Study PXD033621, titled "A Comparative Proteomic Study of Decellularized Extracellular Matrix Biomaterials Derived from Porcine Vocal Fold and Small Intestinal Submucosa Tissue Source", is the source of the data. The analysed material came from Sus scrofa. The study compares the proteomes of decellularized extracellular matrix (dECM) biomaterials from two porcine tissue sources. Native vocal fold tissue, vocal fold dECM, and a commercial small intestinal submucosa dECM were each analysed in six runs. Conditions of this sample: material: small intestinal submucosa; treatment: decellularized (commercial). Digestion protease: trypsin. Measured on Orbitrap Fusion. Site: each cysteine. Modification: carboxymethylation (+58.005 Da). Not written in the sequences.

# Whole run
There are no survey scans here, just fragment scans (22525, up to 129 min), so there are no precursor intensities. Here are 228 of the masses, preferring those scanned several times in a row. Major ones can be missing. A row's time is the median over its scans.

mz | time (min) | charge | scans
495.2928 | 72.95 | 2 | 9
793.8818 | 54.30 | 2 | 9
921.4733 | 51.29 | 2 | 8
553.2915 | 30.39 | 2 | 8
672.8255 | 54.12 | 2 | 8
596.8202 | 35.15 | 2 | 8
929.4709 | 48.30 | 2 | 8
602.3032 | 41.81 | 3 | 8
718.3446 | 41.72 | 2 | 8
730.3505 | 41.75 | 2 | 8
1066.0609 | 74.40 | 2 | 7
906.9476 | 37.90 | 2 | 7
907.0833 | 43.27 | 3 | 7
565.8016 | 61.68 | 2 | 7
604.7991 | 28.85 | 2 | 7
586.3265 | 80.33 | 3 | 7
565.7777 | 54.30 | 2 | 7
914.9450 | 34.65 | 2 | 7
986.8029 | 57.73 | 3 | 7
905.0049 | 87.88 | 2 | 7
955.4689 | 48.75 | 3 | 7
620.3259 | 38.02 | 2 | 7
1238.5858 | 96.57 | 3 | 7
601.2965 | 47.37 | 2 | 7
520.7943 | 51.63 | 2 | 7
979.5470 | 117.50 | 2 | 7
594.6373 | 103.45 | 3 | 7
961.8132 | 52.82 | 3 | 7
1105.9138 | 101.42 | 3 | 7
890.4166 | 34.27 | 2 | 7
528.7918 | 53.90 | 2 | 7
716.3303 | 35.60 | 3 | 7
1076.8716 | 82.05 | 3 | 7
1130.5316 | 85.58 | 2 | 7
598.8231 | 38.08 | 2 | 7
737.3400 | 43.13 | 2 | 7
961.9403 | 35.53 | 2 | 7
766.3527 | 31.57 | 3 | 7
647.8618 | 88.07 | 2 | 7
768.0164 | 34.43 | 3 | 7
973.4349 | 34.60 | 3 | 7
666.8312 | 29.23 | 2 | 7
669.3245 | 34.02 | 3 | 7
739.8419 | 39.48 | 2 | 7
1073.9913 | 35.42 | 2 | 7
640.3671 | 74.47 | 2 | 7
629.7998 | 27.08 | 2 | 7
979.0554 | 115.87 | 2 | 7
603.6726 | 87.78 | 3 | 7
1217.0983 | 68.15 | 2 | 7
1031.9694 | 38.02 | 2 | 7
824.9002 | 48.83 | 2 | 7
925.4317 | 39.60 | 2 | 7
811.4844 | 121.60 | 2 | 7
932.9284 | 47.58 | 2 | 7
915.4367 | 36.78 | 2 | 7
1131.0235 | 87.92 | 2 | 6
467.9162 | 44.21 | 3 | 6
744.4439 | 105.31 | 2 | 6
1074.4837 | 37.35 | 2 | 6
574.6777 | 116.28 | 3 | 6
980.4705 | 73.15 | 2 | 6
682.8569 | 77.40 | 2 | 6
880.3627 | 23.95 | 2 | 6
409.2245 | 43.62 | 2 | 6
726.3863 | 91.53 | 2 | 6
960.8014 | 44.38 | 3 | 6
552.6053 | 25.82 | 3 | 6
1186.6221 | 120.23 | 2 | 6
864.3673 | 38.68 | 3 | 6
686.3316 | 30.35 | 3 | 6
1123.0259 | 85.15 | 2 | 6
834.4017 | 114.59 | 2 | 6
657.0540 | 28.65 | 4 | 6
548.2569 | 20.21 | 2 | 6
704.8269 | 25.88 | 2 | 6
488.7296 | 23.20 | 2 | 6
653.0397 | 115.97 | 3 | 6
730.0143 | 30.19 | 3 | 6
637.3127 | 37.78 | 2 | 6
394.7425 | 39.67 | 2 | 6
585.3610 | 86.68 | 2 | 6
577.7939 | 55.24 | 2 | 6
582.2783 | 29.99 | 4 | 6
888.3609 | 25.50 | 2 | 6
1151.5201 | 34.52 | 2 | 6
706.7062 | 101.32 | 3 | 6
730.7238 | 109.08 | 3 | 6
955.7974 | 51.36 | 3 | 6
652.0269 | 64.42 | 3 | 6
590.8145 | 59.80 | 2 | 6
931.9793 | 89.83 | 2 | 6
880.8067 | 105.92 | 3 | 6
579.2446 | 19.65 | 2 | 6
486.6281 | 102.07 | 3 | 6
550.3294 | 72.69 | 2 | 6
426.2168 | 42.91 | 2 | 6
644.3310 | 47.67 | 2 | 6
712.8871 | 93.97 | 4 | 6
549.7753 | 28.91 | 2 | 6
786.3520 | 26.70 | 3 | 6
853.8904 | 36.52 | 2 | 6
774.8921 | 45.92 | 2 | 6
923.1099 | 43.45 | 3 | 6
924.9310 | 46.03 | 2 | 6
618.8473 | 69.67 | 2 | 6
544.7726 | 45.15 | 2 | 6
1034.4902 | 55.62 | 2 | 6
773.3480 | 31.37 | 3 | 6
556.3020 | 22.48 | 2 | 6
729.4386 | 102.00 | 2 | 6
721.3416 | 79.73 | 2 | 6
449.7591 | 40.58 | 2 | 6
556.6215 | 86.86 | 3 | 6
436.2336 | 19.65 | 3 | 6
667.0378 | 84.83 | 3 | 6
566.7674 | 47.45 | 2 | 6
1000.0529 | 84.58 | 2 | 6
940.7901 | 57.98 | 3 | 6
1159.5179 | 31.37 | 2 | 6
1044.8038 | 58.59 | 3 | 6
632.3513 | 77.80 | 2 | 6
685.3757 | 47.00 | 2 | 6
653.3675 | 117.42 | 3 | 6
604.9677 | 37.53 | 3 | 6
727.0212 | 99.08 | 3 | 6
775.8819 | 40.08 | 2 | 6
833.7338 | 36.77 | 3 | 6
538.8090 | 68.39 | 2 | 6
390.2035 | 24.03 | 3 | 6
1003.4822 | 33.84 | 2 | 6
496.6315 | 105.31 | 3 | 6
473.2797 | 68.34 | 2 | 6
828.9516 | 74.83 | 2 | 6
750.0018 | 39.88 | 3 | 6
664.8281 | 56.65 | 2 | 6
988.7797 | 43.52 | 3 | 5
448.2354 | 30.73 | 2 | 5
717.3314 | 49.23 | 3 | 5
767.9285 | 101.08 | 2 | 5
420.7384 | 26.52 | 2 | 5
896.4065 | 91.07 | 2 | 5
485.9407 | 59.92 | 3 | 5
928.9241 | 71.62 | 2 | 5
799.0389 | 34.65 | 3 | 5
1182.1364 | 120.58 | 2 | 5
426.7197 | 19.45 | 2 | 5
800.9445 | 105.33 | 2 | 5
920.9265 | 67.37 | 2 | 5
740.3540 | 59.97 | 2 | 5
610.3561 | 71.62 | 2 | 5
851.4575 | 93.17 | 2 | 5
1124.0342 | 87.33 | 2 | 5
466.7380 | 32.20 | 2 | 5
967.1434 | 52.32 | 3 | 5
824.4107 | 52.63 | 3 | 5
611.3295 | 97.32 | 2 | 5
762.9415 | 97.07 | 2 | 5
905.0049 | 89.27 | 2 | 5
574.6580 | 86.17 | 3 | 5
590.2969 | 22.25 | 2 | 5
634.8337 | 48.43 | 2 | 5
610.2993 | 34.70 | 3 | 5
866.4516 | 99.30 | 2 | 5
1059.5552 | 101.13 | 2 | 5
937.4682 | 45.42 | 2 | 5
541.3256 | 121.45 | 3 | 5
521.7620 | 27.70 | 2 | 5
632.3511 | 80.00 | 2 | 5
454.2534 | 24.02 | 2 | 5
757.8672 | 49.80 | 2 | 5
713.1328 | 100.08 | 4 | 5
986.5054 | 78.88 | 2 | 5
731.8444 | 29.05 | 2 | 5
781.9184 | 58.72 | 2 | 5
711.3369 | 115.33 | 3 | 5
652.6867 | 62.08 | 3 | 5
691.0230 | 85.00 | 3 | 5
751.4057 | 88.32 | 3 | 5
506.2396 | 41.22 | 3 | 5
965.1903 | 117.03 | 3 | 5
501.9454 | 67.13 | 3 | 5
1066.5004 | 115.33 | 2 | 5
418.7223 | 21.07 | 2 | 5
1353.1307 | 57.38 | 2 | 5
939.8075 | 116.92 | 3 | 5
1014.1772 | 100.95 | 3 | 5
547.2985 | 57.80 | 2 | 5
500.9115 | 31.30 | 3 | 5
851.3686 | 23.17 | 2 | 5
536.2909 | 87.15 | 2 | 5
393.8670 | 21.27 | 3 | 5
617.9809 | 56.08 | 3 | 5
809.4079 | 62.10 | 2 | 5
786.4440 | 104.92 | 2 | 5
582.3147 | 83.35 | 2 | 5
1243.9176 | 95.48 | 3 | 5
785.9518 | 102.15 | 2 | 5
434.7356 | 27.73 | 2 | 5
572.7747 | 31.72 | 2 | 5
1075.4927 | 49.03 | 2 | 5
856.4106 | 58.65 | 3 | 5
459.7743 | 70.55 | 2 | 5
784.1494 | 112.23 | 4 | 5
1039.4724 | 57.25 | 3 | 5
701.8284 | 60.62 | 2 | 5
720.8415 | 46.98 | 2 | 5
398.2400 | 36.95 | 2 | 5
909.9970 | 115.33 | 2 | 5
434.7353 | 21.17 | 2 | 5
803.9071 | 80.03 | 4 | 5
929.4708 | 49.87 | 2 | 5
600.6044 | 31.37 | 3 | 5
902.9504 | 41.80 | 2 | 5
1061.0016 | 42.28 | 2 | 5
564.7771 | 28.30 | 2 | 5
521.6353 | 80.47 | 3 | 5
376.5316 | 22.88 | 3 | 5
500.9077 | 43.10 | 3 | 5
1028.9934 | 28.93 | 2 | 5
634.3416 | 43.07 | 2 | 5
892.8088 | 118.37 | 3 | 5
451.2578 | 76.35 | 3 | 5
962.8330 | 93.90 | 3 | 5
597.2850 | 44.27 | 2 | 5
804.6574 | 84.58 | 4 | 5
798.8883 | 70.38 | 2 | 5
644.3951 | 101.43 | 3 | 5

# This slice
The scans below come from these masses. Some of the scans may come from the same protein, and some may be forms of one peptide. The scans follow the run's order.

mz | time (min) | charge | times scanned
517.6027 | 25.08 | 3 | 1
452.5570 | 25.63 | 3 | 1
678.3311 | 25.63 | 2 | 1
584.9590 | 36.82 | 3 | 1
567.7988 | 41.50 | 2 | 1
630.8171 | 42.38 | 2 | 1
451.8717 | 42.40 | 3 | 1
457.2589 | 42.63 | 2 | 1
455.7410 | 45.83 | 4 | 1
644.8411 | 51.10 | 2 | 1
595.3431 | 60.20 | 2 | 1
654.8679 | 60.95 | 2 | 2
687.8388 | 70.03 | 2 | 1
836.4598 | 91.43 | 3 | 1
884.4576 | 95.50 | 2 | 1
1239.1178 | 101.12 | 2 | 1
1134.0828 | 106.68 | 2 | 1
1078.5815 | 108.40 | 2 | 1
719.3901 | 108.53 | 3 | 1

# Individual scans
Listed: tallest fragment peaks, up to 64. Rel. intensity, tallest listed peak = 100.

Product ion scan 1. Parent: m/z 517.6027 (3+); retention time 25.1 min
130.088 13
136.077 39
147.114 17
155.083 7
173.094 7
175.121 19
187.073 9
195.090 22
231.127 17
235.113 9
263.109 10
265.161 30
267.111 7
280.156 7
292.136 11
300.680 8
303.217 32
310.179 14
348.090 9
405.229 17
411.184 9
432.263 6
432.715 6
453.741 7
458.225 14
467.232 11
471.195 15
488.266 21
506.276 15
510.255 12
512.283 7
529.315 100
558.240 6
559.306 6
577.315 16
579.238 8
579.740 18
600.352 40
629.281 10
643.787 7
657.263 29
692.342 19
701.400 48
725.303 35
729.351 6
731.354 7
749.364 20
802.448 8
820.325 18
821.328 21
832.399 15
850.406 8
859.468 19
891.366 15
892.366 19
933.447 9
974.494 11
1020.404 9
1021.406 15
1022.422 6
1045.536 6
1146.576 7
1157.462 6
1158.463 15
Assignment: HGPLTADGTTAPEKR [99%]
Peak identities: 529.315 y4 | 701.400 y6 | 600.352 y5 | 303.217 y2 | 265.161 y4++ | 195.090 b2 | 488.266 b5-H2O | 749.364 b8 | 175.121 y1 | 692.342 b7 | 859.468 y8 | 405.229 b4 | 577.315 b6 | 506.276 b5 | 832.399 b9-H2O | 974.494 y9 | 467.232 b10-H2O++ | 187.073 int(AD) | 933.447 b10-H2O | 850.406 b9 | 300.680 y5++ | 802.448 y7 | 512.283 y4-NH3 | 280.156 b6-H2O++ | 155.083 int(GP) | 1146.576 y11 | 731.354 b8-H2O | 173.094 int(TA) | 1045.536 y10 | 559.306 b6-H2O | 432.263 y3

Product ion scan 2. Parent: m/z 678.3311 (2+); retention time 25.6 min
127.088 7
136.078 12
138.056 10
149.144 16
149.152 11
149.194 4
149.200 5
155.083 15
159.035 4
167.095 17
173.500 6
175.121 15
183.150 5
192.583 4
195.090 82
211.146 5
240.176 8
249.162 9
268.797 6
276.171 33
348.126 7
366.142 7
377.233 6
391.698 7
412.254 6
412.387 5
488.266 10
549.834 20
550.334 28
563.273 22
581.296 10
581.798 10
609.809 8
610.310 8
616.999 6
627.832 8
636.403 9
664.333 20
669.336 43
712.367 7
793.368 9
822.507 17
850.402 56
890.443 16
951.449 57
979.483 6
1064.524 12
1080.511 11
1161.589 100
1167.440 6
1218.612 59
Assignment: HGPLTGEGTTETR [99%]
Peak identities: 1161.589 y11 | 195.090 b2 | 1218.612 y12 | 951.449 b10 | 850.402 b9 | 669.336 prec-H2O++ | 276.171 y2 | 664.333 y6 | 167.095 a2 | 175.121 y1 | 155.083 int(GP) | 1064.524 y10 | 1080.511 b11 | 488.266 b5-H2O | 581.798 y11++ isotope | 581.296 y11++ | 793.368 y7 | 610.310 y12++ isotope | 609.809 y12++ | 127.088 int(GP-CO) | 211.146 int(PL) | 183.150 int(PL-CO)

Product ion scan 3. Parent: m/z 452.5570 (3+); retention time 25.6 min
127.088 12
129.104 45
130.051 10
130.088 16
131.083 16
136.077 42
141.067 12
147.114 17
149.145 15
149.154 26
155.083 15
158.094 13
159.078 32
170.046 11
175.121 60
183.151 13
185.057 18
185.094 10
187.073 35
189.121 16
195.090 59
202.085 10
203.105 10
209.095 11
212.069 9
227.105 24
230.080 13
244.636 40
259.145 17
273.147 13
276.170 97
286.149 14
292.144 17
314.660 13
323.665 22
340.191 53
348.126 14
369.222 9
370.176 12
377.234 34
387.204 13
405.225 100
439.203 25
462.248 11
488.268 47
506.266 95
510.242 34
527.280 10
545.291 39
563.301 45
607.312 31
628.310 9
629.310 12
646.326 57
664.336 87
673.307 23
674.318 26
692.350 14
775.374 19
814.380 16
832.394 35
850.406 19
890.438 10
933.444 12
Same neutral mass as scan 2, in a different charge state and at about the same time. Recurring here: that scan's b2, b9, y1, y2 and y6.
Assignment: HGPLTGEGTTETR [99%]
Peak identities: 405.225 b4 | 276.170 y2 | 506.266 y4 | 664.336 y6 | 175.121 y1 | 195.090 b2 | 646.326 y6-H2O | 488.268 b5-H2O | 563.301 b6 | 244.636 b5-H2O++ | 545.291 b6-H2O | 187.073 int(GE) | 832.394 b9-H2O | 377.234 a4 | 159.078 int(TG) | 607.312 y5 | 323.665 y6-H2O++ | 775.374 y7-H2O | 850.406 b9 | 259.145 y2-NH3 | 292.144 b3 | 131.083 int(TG-CO) | 155.083 int(GP) | 692.350 b7 | 158.094 y1-NH3 | 273.147 b6-H2O++ | 387.204 y3-H2O | 141.067 int(TG-H2O) | 933.444 b10-H2O | 127.088 int(GP-CO) | 203.105 int(TT) | 185.094 int(TT-H2O)

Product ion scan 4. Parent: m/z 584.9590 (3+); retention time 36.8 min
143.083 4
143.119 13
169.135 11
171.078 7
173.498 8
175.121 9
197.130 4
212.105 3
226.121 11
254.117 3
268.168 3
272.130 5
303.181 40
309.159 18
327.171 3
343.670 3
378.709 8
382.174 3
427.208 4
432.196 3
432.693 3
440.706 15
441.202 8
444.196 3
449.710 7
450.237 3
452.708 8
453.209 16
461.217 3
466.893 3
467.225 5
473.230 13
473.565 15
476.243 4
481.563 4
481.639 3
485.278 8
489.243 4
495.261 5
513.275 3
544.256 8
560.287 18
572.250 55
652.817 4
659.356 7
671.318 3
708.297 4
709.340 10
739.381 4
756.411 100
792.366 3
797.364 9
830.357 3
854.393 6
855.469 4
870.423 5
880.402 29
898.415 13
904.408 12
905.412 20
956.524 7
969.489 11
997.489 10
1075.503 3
Assignment: DRDGQPQTVPVAADQR [99%]
Peak identities: 756.411 y7 | 572.250 b5 | 303.181 y2 | 880.402 b8-H2O | 309.159 int(PQT-H2O) | 560.287 y5 | 440.706 b8-H2O++ | 898.415 b8 | 169.135 int(VP-CO) | 226.121 int(QP) | 969.489 a9 | 997.489 b9 | 175.121 y1 | 797.364 b7 | 378.709 y7++ | 544.256 a5 | 441.202 b8-NH3++ | 956.524 y9 | 659.356 y6 | 449.710 b8++ | 870.423 a8 | 272.130 y5-NH3++ | 197.130 int(VP) | 143.083 int(AA) | 739.381 y7-NH3 | 489.243 y4 | 327.171 int(PQT) | 268.168 int(PVA)

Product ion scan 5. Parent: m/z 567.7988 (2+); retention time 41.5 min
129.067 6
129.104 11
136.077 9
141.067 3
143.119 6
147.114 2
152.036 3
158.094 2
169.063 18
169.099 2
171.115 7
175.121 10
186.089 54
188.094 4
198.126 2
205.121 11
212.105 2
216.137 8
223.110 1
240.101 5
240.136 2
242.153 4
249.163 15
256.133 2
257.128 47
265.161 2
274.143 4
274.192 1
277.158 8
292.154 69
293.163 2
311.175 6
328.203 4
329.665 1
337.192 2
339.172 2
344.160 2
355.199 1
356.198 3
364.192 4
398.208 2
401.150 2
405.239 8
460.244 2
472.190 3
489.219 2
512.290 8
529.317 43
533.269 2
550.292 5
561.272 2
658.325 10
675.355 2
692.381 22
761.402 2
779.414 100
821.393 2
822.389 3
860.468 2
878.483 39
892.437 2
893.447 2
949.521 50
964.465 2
Assignment: GQAVSYPASVR [99%]
Peak identities: 779.414 y7 | 186.089 b2 | 949.521 y9 | 257.128 b3 | 529.317 y5 | 878.483 y8 | 692.381 y6 | 169.063 b2-NH3 | 175.121 y1 | 136.077 imm. Y | 512.290 y5-NH3 | 240.101 b3-NH3 | 328.203 a4 | 356.198 b4 | 761.402 y7-H2O | 158.094 a2 | 265.161 y5++ | 339.172 b4-NH3 | 675.355 y6-NH3 | 169.099 int(PA) | 256.133 int(PAS) | 860.468 y8-H2O | 274.192 y2 | 355.199 int(PASV)
Probably co-isolated: VAAAYPGDVDR, charge 2, m/z 567.28; its peaks: 171.115 b2 | 242.153 b3 | 561.272 y5 | 658.325 y6 | 821.393 y7

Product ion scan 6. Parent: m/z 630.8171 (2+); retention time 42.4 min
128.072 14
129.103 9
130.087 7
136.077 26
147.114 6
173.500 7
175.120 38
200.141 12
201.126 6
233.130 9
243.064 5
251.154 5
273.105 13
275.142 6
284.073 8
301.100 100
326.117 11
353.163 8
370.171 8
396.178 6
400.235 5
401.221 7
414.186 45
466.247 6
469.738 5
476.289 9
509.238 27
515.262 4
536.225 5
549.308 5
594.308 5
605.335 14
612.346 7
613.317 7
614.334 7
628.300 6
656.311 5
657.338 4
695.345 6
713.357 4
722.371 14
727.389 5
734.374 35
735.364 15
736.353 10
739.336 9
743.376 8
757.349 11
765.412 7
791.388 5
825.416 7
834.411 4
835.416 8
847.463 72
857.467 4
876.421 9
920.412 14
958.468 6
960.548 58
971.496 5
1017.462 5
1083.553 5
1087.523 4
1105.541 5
Assignment: M[Oxidation]H[Oxidation]LLEETTVR [90%]
Peak identities: 301.100 b2 | 847.463 y7 | 960.548 y8 | 414.186 b3 | 175.120 y1 | 734.374 y6 | 605.335 y5 | 273.105 a2 | 476.289 y4 | 396.178 b3-H2O | 201.126 int(TV) | 656.311 b5

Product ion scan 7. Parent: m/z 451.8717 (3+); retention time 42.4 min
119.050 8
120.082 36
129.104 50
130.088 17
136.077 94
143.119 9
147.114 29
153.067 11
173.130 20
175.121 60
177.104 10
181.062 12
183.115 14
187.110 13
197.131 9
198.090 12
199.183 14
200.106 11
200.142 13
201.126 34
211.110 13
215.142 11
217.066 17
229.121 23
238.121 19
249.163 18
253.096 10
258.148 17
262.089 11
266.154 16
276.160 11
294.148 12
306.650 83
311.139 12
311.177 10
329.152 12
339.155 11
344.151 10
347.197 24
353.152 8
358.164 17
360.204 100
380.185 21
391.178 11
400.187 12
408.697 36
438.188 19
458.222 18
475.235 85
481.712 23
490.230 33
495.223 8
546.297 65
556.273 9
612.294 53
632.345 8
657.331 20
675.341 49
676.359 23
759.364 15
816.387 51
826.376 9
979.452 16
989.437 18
Assignment: M[Oxidation]NLYGFHDGQR [99%]
Peak identities: 360.204 y3 | 136.077 imm. Y | 475.235 y4 | 306.650 y5++ | 175.121 y1 | 612.294 y5 | 816.387 y7 | 408.697 y7++ | 120.082 imm. F | 490.230 y8++ | 481.712 y8-NH3++ | 380.185 y6++ | 238.121 y4++ | 979.452 y8 | 759.364 y6 | 400.187 y7-NH3++ | 198.090 b2-CH4SO | 262.089 b2 | 311.177 b3-CH4SO | 253.096 int(HD)

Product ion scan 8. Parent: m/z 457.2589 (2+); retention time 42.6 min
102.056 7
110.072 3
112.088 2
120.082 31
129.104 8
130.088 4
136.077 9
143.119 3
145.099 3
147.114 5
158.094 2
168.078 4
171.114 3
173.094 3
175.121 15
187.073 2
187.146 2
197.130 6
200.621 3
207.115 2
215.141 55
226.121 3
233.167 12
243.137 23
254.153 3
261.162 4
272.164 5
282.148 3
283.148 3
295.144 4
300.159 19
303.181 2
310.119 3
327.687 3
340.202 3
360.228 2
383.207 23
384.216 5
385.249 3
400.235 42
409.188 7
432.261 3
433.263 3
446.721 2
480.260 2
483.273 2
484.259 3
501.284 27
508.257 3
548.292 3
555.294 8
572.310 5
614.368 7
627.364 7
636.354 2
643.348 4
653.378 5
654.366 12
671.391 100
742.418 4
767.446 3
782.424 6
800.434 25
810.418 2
Assignment: LEGLTPGAR [99%]
Peak identities: 671.391 y7 | 215.141 a2 | 400.235 y4 | 501.284 y5 | 800.434 y8 | 243.137 b2 | 383.207 y4-NH3 | 300.159 b3 | 175.121 y1 | 654.366 y7-NH3 | 614.368 y6 | 102.056 imm. E | 782.424 y8-H2O | 653.378 y7-H2O | 272.164 a3 | 226.121 int(PGA) | 200.621 y4++ | 143.119 int(GL-CO) | 484.259 y5-NH3 | 282.148 b3-H2O | 171.114 int(GL) | 327.687 y7-NH3++ | 483.273 y5-H2O | 158.094 y1-NH3 | 303.181 y3 | 187.073 int(EG) | 112.088 imm. R-NH3

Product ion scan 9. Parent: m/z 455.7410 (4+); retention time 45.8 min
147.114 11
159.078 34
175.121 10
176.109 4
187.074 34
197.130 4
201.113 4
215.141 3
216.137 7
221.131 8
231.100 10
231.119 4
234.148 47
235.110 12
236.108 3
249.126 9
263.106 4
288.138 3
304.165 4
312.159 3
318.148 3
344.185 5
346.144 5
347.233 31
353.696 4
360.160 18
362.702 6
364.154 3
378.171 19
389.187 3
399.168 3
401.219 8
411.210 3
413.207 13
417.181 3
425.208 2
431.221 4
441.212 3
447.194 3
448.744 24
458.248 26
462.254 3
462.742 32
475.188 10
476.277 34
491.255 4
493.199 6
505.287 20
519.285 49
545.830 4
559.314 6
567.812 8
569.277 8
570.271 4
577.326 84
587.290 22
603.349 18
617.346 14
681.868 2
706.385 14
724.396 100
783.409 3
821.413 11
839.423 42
Assignment: DRDGRPQVLPVEGPER [99%]
Peak identities: 519.285 b9++ | 462.742 b8++ | 587.290 y5 | 617.346 b11++ | 413.207 b7++ | 175.121 y1 | 569.277 y5-H2O | 401.219 y3 | 567.812 b10++ | 304.165 y2 | 201.113 y3++ | 441.212 y4-NH3 | 783.409 y7 | 681.868 b12++
Probably co-isolated: ADFTEISK, charge 2, m/z 455.73; its peaks: 147.114 y1 | 187.074 b2 | 234.148 y2 | 347.233 y3 | 476.277 y4 | 577.326 y5 | 724.396 y6 | 839.423 y7

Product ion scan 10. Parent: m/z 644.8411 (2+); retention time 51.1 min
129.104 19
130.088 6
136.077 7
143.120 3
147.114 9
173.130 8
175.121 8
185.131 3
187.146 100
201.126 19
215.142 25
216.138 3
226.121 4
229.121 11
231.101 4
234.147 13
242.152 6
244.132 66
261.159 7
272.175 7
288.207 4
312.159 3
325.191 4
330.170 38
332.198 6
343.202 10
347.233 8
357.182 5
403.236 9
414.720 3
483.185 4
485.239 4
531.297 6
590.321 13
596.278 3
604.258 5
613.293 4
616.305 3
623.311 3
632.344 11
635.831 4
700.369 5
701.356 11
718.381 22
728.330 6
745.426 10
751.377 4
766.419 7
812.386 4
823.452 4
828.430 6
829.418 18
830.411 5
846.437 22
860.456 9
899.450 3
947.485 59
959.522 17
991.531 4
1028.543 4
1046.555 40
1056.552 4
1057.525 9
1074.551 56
Assignment: TLDLQQNEISK [99%]
Peak identities: 187.146 a2 | 1074.551 y9 | 330.170 b3 | 215.142 b2 | 718.381 y6 | 846.437 y7 | 201.126 int(IS) | 129.104 y1-H2O | 829.418 y7-NH3 | 959.522 y8 | 234.147 y2 | 590.321 y5 | 701.356 y6-NH3 | 229.121 int(LD) | 147.114 y1 | 1057.525 y9-NH3 | 347.233 y3 | 173.130 int(IS-CO) | 828.430 y7-H2O | 242.152 int(LQ) | 130.088 y1-NH3 | 700.369 y6-H2O | 357.182 int(DLQ) | 1056.552 y9-H2O | 485.239 int(DLQQ) | 414.720 y7-H2O++ | 216.138 y2-H2O | 312.159 b3-H2O

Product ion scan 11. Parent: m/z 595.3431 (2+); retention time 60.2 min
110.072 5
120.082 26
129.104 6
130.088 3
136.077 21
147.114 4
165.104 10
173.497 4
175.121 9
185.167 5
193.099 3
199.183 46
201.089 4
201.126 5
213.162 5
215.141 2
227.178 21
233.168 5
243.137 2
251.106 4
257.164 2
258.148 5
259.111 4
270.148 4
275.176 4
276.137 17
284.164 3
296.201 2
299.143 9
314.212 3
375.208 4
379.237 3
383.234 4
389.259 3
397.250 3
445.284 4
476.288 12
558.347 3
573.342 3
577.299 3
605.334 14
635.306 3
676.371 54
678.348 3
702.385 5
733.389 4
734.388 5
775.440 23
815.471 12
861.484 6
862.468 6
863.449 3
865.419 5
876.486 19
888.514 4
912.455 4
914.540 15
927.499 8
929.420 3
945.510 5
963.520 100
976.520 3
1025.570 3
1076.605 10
Assignment: ILSTVAESITR [99%]
Peak identities: 963.520 y9 | 676.371 y6 | 199.183 a2 | 775.440 y7 | 227.178 b2 | 876.486 y8 | 605.334 y5 | 476.288 y4 | 1076.605 y10 | 175.121 y1 | 201.126 int(LS) | 945.510 y9-H2O | 201.089 int(AE) | 397.250 b4-H2O | 389.259 y3 | 314.212 b3 | 296.201 b3-H2O | 215.141 int(IT)
Probably co-isolated: FQVLEQGLQK, charge 2, m/z 595.33; its peaks: 147.114 y1 | 275.176 y2 | 276.137 b2 | 375.208 b3 | 445.284 y4 | 573.342 y5 | 702.385 y6 | 815.471 y7 | 914.540 y8

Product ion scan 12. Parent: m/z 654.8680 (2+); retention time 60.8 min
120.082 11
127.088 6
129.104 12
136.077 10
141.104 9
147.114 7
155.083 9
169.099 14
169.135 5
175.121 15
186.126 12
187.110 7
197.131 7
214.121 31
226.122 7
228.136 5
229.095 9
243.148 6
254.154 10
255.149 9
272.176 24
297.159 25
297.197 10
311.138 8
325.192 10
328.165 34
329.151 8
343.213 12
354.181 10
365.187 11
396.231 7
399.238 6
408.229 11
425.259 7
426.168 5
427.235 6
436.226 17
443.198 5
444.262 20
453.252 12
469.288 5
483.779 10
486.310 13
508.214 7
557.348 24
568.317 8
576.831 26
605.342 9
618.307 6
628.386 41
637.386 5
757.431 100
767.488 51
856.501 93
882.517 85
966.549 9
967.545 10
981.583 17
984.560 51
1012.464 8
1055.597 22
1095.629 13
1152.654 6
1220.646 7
Assignment: VGPAQVEALTAPR [99%]
Peak identities: 757.431 y7 | 856.501 y8 | 984.560 y9 | 628.386 y6 | 576.831 y11++ | 297.159 int(PAQ) | 272.176 y2 | 557.348 y5 | 1055.597 y10 | 444.262 y4 | 436.226 b5-NH3 | 175.121 y1 | 169.099 int(PA) | 343.213 y3 | 453.252 b5 | 129.104 a2 | 254.154 b3 | 325.192 b4 | 354.181 int(GPAQ) | 483.779 y9-H2O++ | 297.197 a4 | 967.545 y9-H2O isotope | 155.083 int(GP) | 966.549 y9-H2O | 255.149 y2-NH3 | 605.342 y12++ | 141.104 int(PA-CO) | 568.317 y11-NH3++ | 425.259 a5 | 396.231 int(PAQV) | 226.122 int(GPA) | 427.235 y4-NH3 | 1152.654 y11 | 127.088 int(GP-CO) | 228.136 int(QV)
Probably co-isolated: VNNVDLPAPITR, charge 2, m/z 654.87; its peaks: 214.121 b2 | 328.165 b3 | 486.310 y4 | 767.488 y7 | 882.517 y8 | 981.583 y9 | 1095.629 y10

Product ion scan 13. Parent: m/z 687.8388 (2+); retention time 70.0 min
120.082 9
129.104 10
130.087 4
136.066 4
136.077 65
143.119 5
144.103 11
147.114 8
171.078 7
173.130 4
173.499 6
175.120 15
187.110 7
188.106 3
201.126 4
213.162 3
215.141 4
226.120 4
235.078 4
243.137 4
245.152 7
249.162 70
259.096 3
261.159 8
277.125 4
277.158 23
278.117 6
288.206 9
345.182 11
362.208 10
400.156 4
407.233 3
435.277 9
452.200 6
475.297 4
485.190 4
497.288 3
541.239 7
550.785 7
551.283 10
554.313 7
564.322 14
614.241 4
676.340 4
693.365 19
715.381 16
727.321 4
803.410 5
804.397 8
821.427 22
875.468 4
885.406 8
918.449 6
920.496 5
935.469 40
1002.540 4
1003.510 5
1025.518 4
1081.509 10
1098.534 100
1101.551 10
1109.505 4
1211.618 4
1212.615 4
Assignment: YIYNQEEFLR [99%]
Peak identities: 1098.534 y8 | 249.162 a2 | 136.077 imm. Y | 935.469 y7 | 277.158 b2 | 821.427 y6 | 693.365 y5 | 175.120 y1 | 564.322 y4 | 1081.509 y8-NH3 | 288.206 y2 | 120.082 imm. F | 435.277 y3 | 804.397 y6-NH3 | 278.117 int(YN) | 918.449 y7-NH3 | 803.410 y6-H2O | 1212.615 y9 isotope | 676.340 y5-NH3 | 1211.618 y9 | 259.096 int(EE)

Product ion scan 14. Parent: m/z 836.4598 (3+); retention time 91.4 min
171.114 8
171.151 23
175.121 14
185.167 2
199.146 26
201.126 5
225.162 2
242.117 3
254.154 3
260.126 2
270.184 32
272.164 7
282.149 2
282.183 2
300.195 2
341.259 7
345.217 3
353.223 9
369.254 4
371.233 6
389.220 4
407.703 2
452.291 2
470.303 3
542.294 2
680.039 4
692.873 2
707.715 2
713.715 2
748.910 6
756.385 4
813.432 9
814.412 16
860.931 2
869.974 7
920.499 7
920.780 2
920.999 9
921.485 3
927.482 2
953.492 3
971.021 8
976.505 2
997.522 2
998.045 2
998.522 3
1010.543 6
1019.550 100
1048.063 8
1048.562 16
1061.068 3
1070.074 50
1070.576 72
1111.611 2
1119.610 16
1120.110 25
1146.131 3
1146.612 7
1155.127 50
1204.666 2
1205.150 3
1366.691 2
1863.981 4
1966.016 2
Assignment: VVAVTPTTLELNWLRPQAEVDR [99%]
Peak identities: 1019.550 y17++ | 1070.576 y18++ isotope | 1155.127 y20++ | 1070.074 y18++ | 270.184 b3 | 199.146 b2 | 1120.110 y19++ isotope | 171.151 a2 | 1119.610 y19++ | 814.412 y7 | 175.121 y1 | 920.999 y15++ isotope | 813.432 y13++ | 971.021 y16++ | 171.114 int(VA) | 920.499 y15++ | 869.974 y14++ | 1146.612 y20-NH3++ | 341.259 a4 | 272.164 int(AVT) | 371.233 int(VAVT) | 748.910 y12++ | 1010.543 y17-H2O++ | 201.126 int(VT) | 369.254 b4 | 389.220 y3 | 470.303 b5 | 254.154 int(AVT-H2O) | 1061.068 y18-H2O++ | 953.492 y8-NH3 | 1146.131 y20-H2O++ | 452.291 b5-H2O | 1366.691 y11-NH3 | 1204.666 y21++

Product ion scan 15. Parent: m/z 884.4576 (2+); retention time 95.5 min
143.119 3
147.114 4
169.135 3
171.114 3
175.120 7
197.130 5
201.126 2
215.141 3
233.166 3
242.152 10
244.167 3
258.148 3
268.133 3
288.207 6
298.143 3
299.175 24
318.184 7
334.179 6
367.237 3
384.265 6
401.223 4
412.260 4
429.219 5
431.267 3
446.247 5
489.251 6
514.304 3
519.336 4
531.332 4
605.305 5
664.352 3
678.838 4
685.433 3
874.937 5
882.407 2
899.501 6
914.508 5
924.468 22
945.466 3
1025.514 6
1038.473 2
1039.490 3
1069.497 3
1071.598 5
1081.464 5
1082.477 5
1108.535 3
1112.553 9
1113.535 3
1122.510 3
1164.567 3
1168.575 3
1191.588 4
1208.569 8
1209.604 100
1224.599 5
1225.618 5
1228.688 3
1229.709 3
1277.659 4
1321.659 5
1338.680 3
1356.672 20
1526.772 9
Assignment: LQGLFPSTPYSAW[Dioxidation]LR [90%]
Peak identities: 1209.604 y10 | 299.175 b3 | 924.468 y7 | 1356.672 y11 | 242.152 b2 | 1526.772 y13 | 1112.553 y9 | 175.120 y1 | 318.184 int(GLF) | 1025.514 y8 | 489.251 y3-NH3 | 384.265 a4 | 288.207 y2 | 605.305 y10++ | 446.247 int(QGLF) | 412.260 b4 | 1191.588 y10-H2O | 678.838 y11++ | 664.352 y5 | 143.119 int(GL-CO) | 171.114 int(GL)

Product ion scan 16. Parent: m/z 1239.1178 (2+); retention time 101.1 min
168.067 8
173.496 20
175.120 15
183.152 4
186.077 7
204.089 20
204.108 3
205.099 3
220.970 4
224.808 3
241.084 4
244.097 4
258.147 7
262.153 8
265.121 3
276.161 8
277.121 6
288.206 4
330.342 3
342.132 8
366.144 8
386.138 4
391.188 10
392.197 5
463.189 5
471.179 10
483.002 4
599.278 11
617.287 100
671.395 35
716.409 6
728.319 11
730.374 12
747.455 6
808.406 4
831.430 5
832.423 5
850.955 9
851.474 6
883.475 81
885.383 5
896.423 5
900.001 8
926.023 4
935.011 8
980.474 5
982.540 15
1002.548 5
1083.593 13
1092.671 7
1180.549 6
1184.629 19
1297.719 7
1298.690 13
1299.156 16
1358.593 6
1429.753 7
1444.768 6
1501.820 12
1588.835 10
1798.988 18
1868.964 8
Assignment: GFEESEPLSGFLTTVPDGPTQLR [99%]
Peak identities: 883.475 y8 | 671.395 y6 | 1184.629 y11 | 1798.988 y17 | 982.540 y9 | 175.120 y1 | 1083.593 y10 | 1501.820 y14 | 1588.835 y15 | 900.001 y17++ | 1297.719 y12 | 258.147 int(LSG) | 1180.549 b11 | 1444.768 y13 | 851.474 y16++ | 463.189 b4 | 288.206 y2 | 205.099 b2

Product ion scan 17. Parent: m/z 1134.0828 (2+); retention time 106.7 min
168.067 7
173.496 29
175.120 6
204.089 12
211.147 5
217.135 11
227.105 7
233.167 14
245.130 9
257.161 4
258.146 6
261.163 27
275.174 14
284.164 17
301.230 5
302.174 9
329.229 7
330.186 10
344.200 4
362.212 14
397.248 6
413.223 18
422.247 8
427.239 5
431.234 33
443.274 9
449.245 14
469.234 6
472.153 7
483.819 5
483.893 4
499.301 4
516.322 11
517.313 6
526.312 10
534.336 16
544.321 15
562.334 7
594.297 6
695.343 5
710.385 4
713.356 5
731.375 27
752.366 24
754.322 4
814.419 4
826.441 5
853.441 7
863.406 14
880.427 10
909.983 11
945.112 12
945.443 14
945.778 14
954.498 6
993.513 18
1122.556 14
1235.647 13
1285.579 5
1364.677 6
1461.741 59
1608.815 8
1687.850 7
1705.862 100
Assignment: FLTSLPFPELEIQGTGDFQK [99%]
Peak identities: 1705.862 y15 | 1461.741 y13 | 431.234 b4-H2O | 731.375 y13++ | 261.163 b2 | 752.366 y7 | 993.513 y9 | 284.164 int(LTS-H2O) | 534.336 a5 | 544.321 b5-H2O | 449.245 b4 | 863.406 y8-NH3 | 1122.556 y10 | 233.167 a2 | 362.212 b3 | 275.174 y2 | 1235.647 y11 | 217.135 int(PF-CO) | 909.983 y16++ | 880.427 y8 | 302.174 int(LTS) | 245.130 int(PF) | 1608.815 y14 | 422.247 y3 | 853.441 y15++ | 227.105 int(PE) | 562.334 b5 | 1687.850 y15-H2O | 258.146 y2-NH3 | 594.297 y5 | 469.234 int(PELE) | 1364.677 y12 | 713.356 int(PFPELE) | 695.343 y6 | 211.147 int(LP) | 710.385 int(PELEIQ) | 344.200 b3-H2O

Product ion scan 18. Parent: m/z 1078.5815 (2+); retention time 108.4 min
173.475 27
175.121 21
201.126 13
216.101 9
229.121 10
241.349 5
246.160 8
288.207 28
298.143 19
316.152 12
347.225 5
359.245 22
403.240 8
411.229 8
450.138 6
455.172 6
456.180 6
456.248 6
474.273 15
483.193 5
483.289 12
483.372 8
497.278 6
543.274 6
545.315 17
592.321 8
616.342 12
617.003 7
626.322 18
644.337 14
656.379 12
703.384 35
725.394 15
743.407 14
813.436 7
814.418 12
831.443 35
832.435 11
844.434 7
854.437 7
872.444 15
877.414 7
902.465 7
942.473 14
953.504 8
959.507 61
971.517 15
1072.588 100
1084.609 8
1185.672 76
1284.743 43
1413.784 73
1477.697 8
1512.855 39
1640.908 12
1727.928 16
Assignment: VESLSQVEVILQQSAADIAR [99%]
Peak identities: 1072.588 y10 | 1185.672 y11 | 1413.784 y13 | 959.507 y9 | 1284.743 y12 | 1512.855 y14 | 831.443 y8 | 703.384 y7 | 359.245 y3 | 175.121 y1 | 298.143 b3-H2O | 626.322 b6-H2O | 545.315 y5 | 1727.928 y16 | 474.273 y4 | 971.517 b9 | 725.394 b7-H2O | 872.444 b8 | 942.473 y9-NH3 | 644.337 b6 | 743.407 b7 | 201.126 a2 | 316.152 b3 | 616.342 y6 | 1640.908 y15 | 814.418 y8-NH3 | 229.121 b2 | 216.101 int(SQ) | 953.504 b9-H2O | 411.229 b4-H2O | 1084.609 b10 | 246.160 y2 | 854.437 b8-H2O | 813.436 y8-H2O | 456.248 int(QVEV)

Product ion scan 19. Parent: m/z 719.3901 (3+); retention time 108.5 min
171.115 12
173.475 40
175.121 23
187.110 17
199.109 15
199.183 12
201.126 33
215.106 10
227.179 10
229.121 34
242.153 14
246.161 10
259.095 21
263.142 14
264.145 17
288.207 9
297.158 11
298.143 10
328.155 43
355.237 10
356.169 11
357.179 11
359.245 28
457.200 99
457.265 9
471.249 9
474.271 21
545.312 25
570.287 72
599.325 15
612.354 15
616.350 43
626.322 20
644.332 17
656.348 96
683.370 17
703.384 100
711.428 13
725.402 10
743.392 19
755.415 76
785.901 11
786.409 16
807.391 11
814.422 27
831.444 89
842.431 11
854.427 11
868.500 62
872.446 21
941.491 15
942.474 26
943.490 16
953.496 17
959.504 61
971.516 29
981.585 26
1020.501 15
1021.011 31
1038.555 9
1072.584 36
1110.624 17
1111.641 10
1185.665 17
Same neutral mass as scan 18, in a different charge state and at about the same time. Recurring here: that scan's y4, y5, y6, y7, y8, y9, y10 and y11.
Assignment: VESLSQVEVILQQSAADIAR [99%]
Peak identities: 703.384 y7 | 831.444 y8 | 959.504 y9 | 616.350 y6 | 1072.584 y10 | 229.121 b2 | 201.126 a2 | 971.516 b9 | 359.245 y3 | 814.422 y8-NH3 | 942.474 y9-NH3 | 545.312 y5 | 175.121 y1 | 872.446 b8 | 474.271 y4 | 626.322 b6-H2O | 743.392 b7 | 953.496 b9-H2O | 644.332 b6 | 1185.665 y11 | 941.491 y9-H2O | 599.325 y6-NH3 | 242.153 int(LQ) | 199.183 int(IL-CO) | 357.179 int(QVE) | 854.427 b8-H2O | 298.143 b3-H2O | 725.402 b7-H2O | 227.179 int(IL) | 355.237 int(ILQ) | 246.161 y2 | 471.249 y9-H2O++

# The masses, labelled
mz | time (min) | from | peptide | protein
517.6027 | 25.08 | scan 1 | HGPLTADGTTAPEKR | TNXB
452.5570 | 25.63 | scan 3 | HGPLTGEGTTETR | TNXB
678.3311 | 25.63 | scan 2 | HGPLTGEGTTETR | TNXB
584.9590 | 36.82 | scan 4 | DRDGQPQTVPVAADQR | TNXB
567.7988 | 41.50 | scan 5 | GQAVSYPASVR | TNXB
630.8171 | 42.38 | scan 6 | M[Oxidation]H[Oxidation]LLEETTVR | TNXB
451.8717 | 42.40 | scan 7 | M[Oxidation]NLYGFHDGQR | TNXB
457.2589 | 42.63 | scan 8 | LEGLTPGAR | TNXB
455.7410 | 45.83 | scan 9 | DRDGRPQVLPVEGPER | TNXB
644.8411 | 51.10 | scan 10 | TLDLQQNEISK | LRRC17
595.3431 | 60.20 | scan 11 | ILSTVAESITR | ENTPD1
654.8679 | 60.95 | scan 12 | VGPAQVEALTAPR | TNXB
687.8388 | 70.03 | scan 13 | YIYNQEEFLR | SLA class II histocompatibility antigen, DQ haplotype D beta chain (P15983)
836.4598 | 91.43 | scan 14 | VVAVTPTTLELNWLRPQAEVDR | TNXB
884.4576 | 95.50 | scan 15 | LQGLFPSTPYSAW[Dioxidation]LR | TNXB
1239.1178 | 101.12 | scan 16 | GFEESEPLSGFLTTVPDGPTQLR | TNXB
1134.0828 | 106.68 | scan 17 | FLTSLPFPELEIQGTGDFQK | ENTPD1
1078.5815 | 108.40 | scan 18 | VESLSQVEVILQQSAADIAR | Laminin subunit beta-1 (A0A8D1QYF3)
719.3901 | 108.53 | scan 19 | VESLSQVEVILQQSAADIAR | Laminin subunit beta-1 (A0A8D1QYF3)

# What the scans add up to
- Scans 1, 2, 3, 4, 5, 6, 7, 8, 9, 12, 14, 15 and 16: 12 peptides of Tenascin XB (TNXB, K7GRK7). These scans cover residues 750-759, 841-862, 906-916, 1187-1202, 1228-1242, 1441-1451, 1513-1528, 1750-1762, 1958-1970, 3845-3853, 3863-3885 and 4021-4035 of its 4277 residues.
- Scans 11 and 17: 2 peptides of Ectonucleoside triphosphate diphosphohydrolase 1 (ENTPD1, Q9MYU4). These scans cover residues 148-158 and 304-323 of its 510 residues.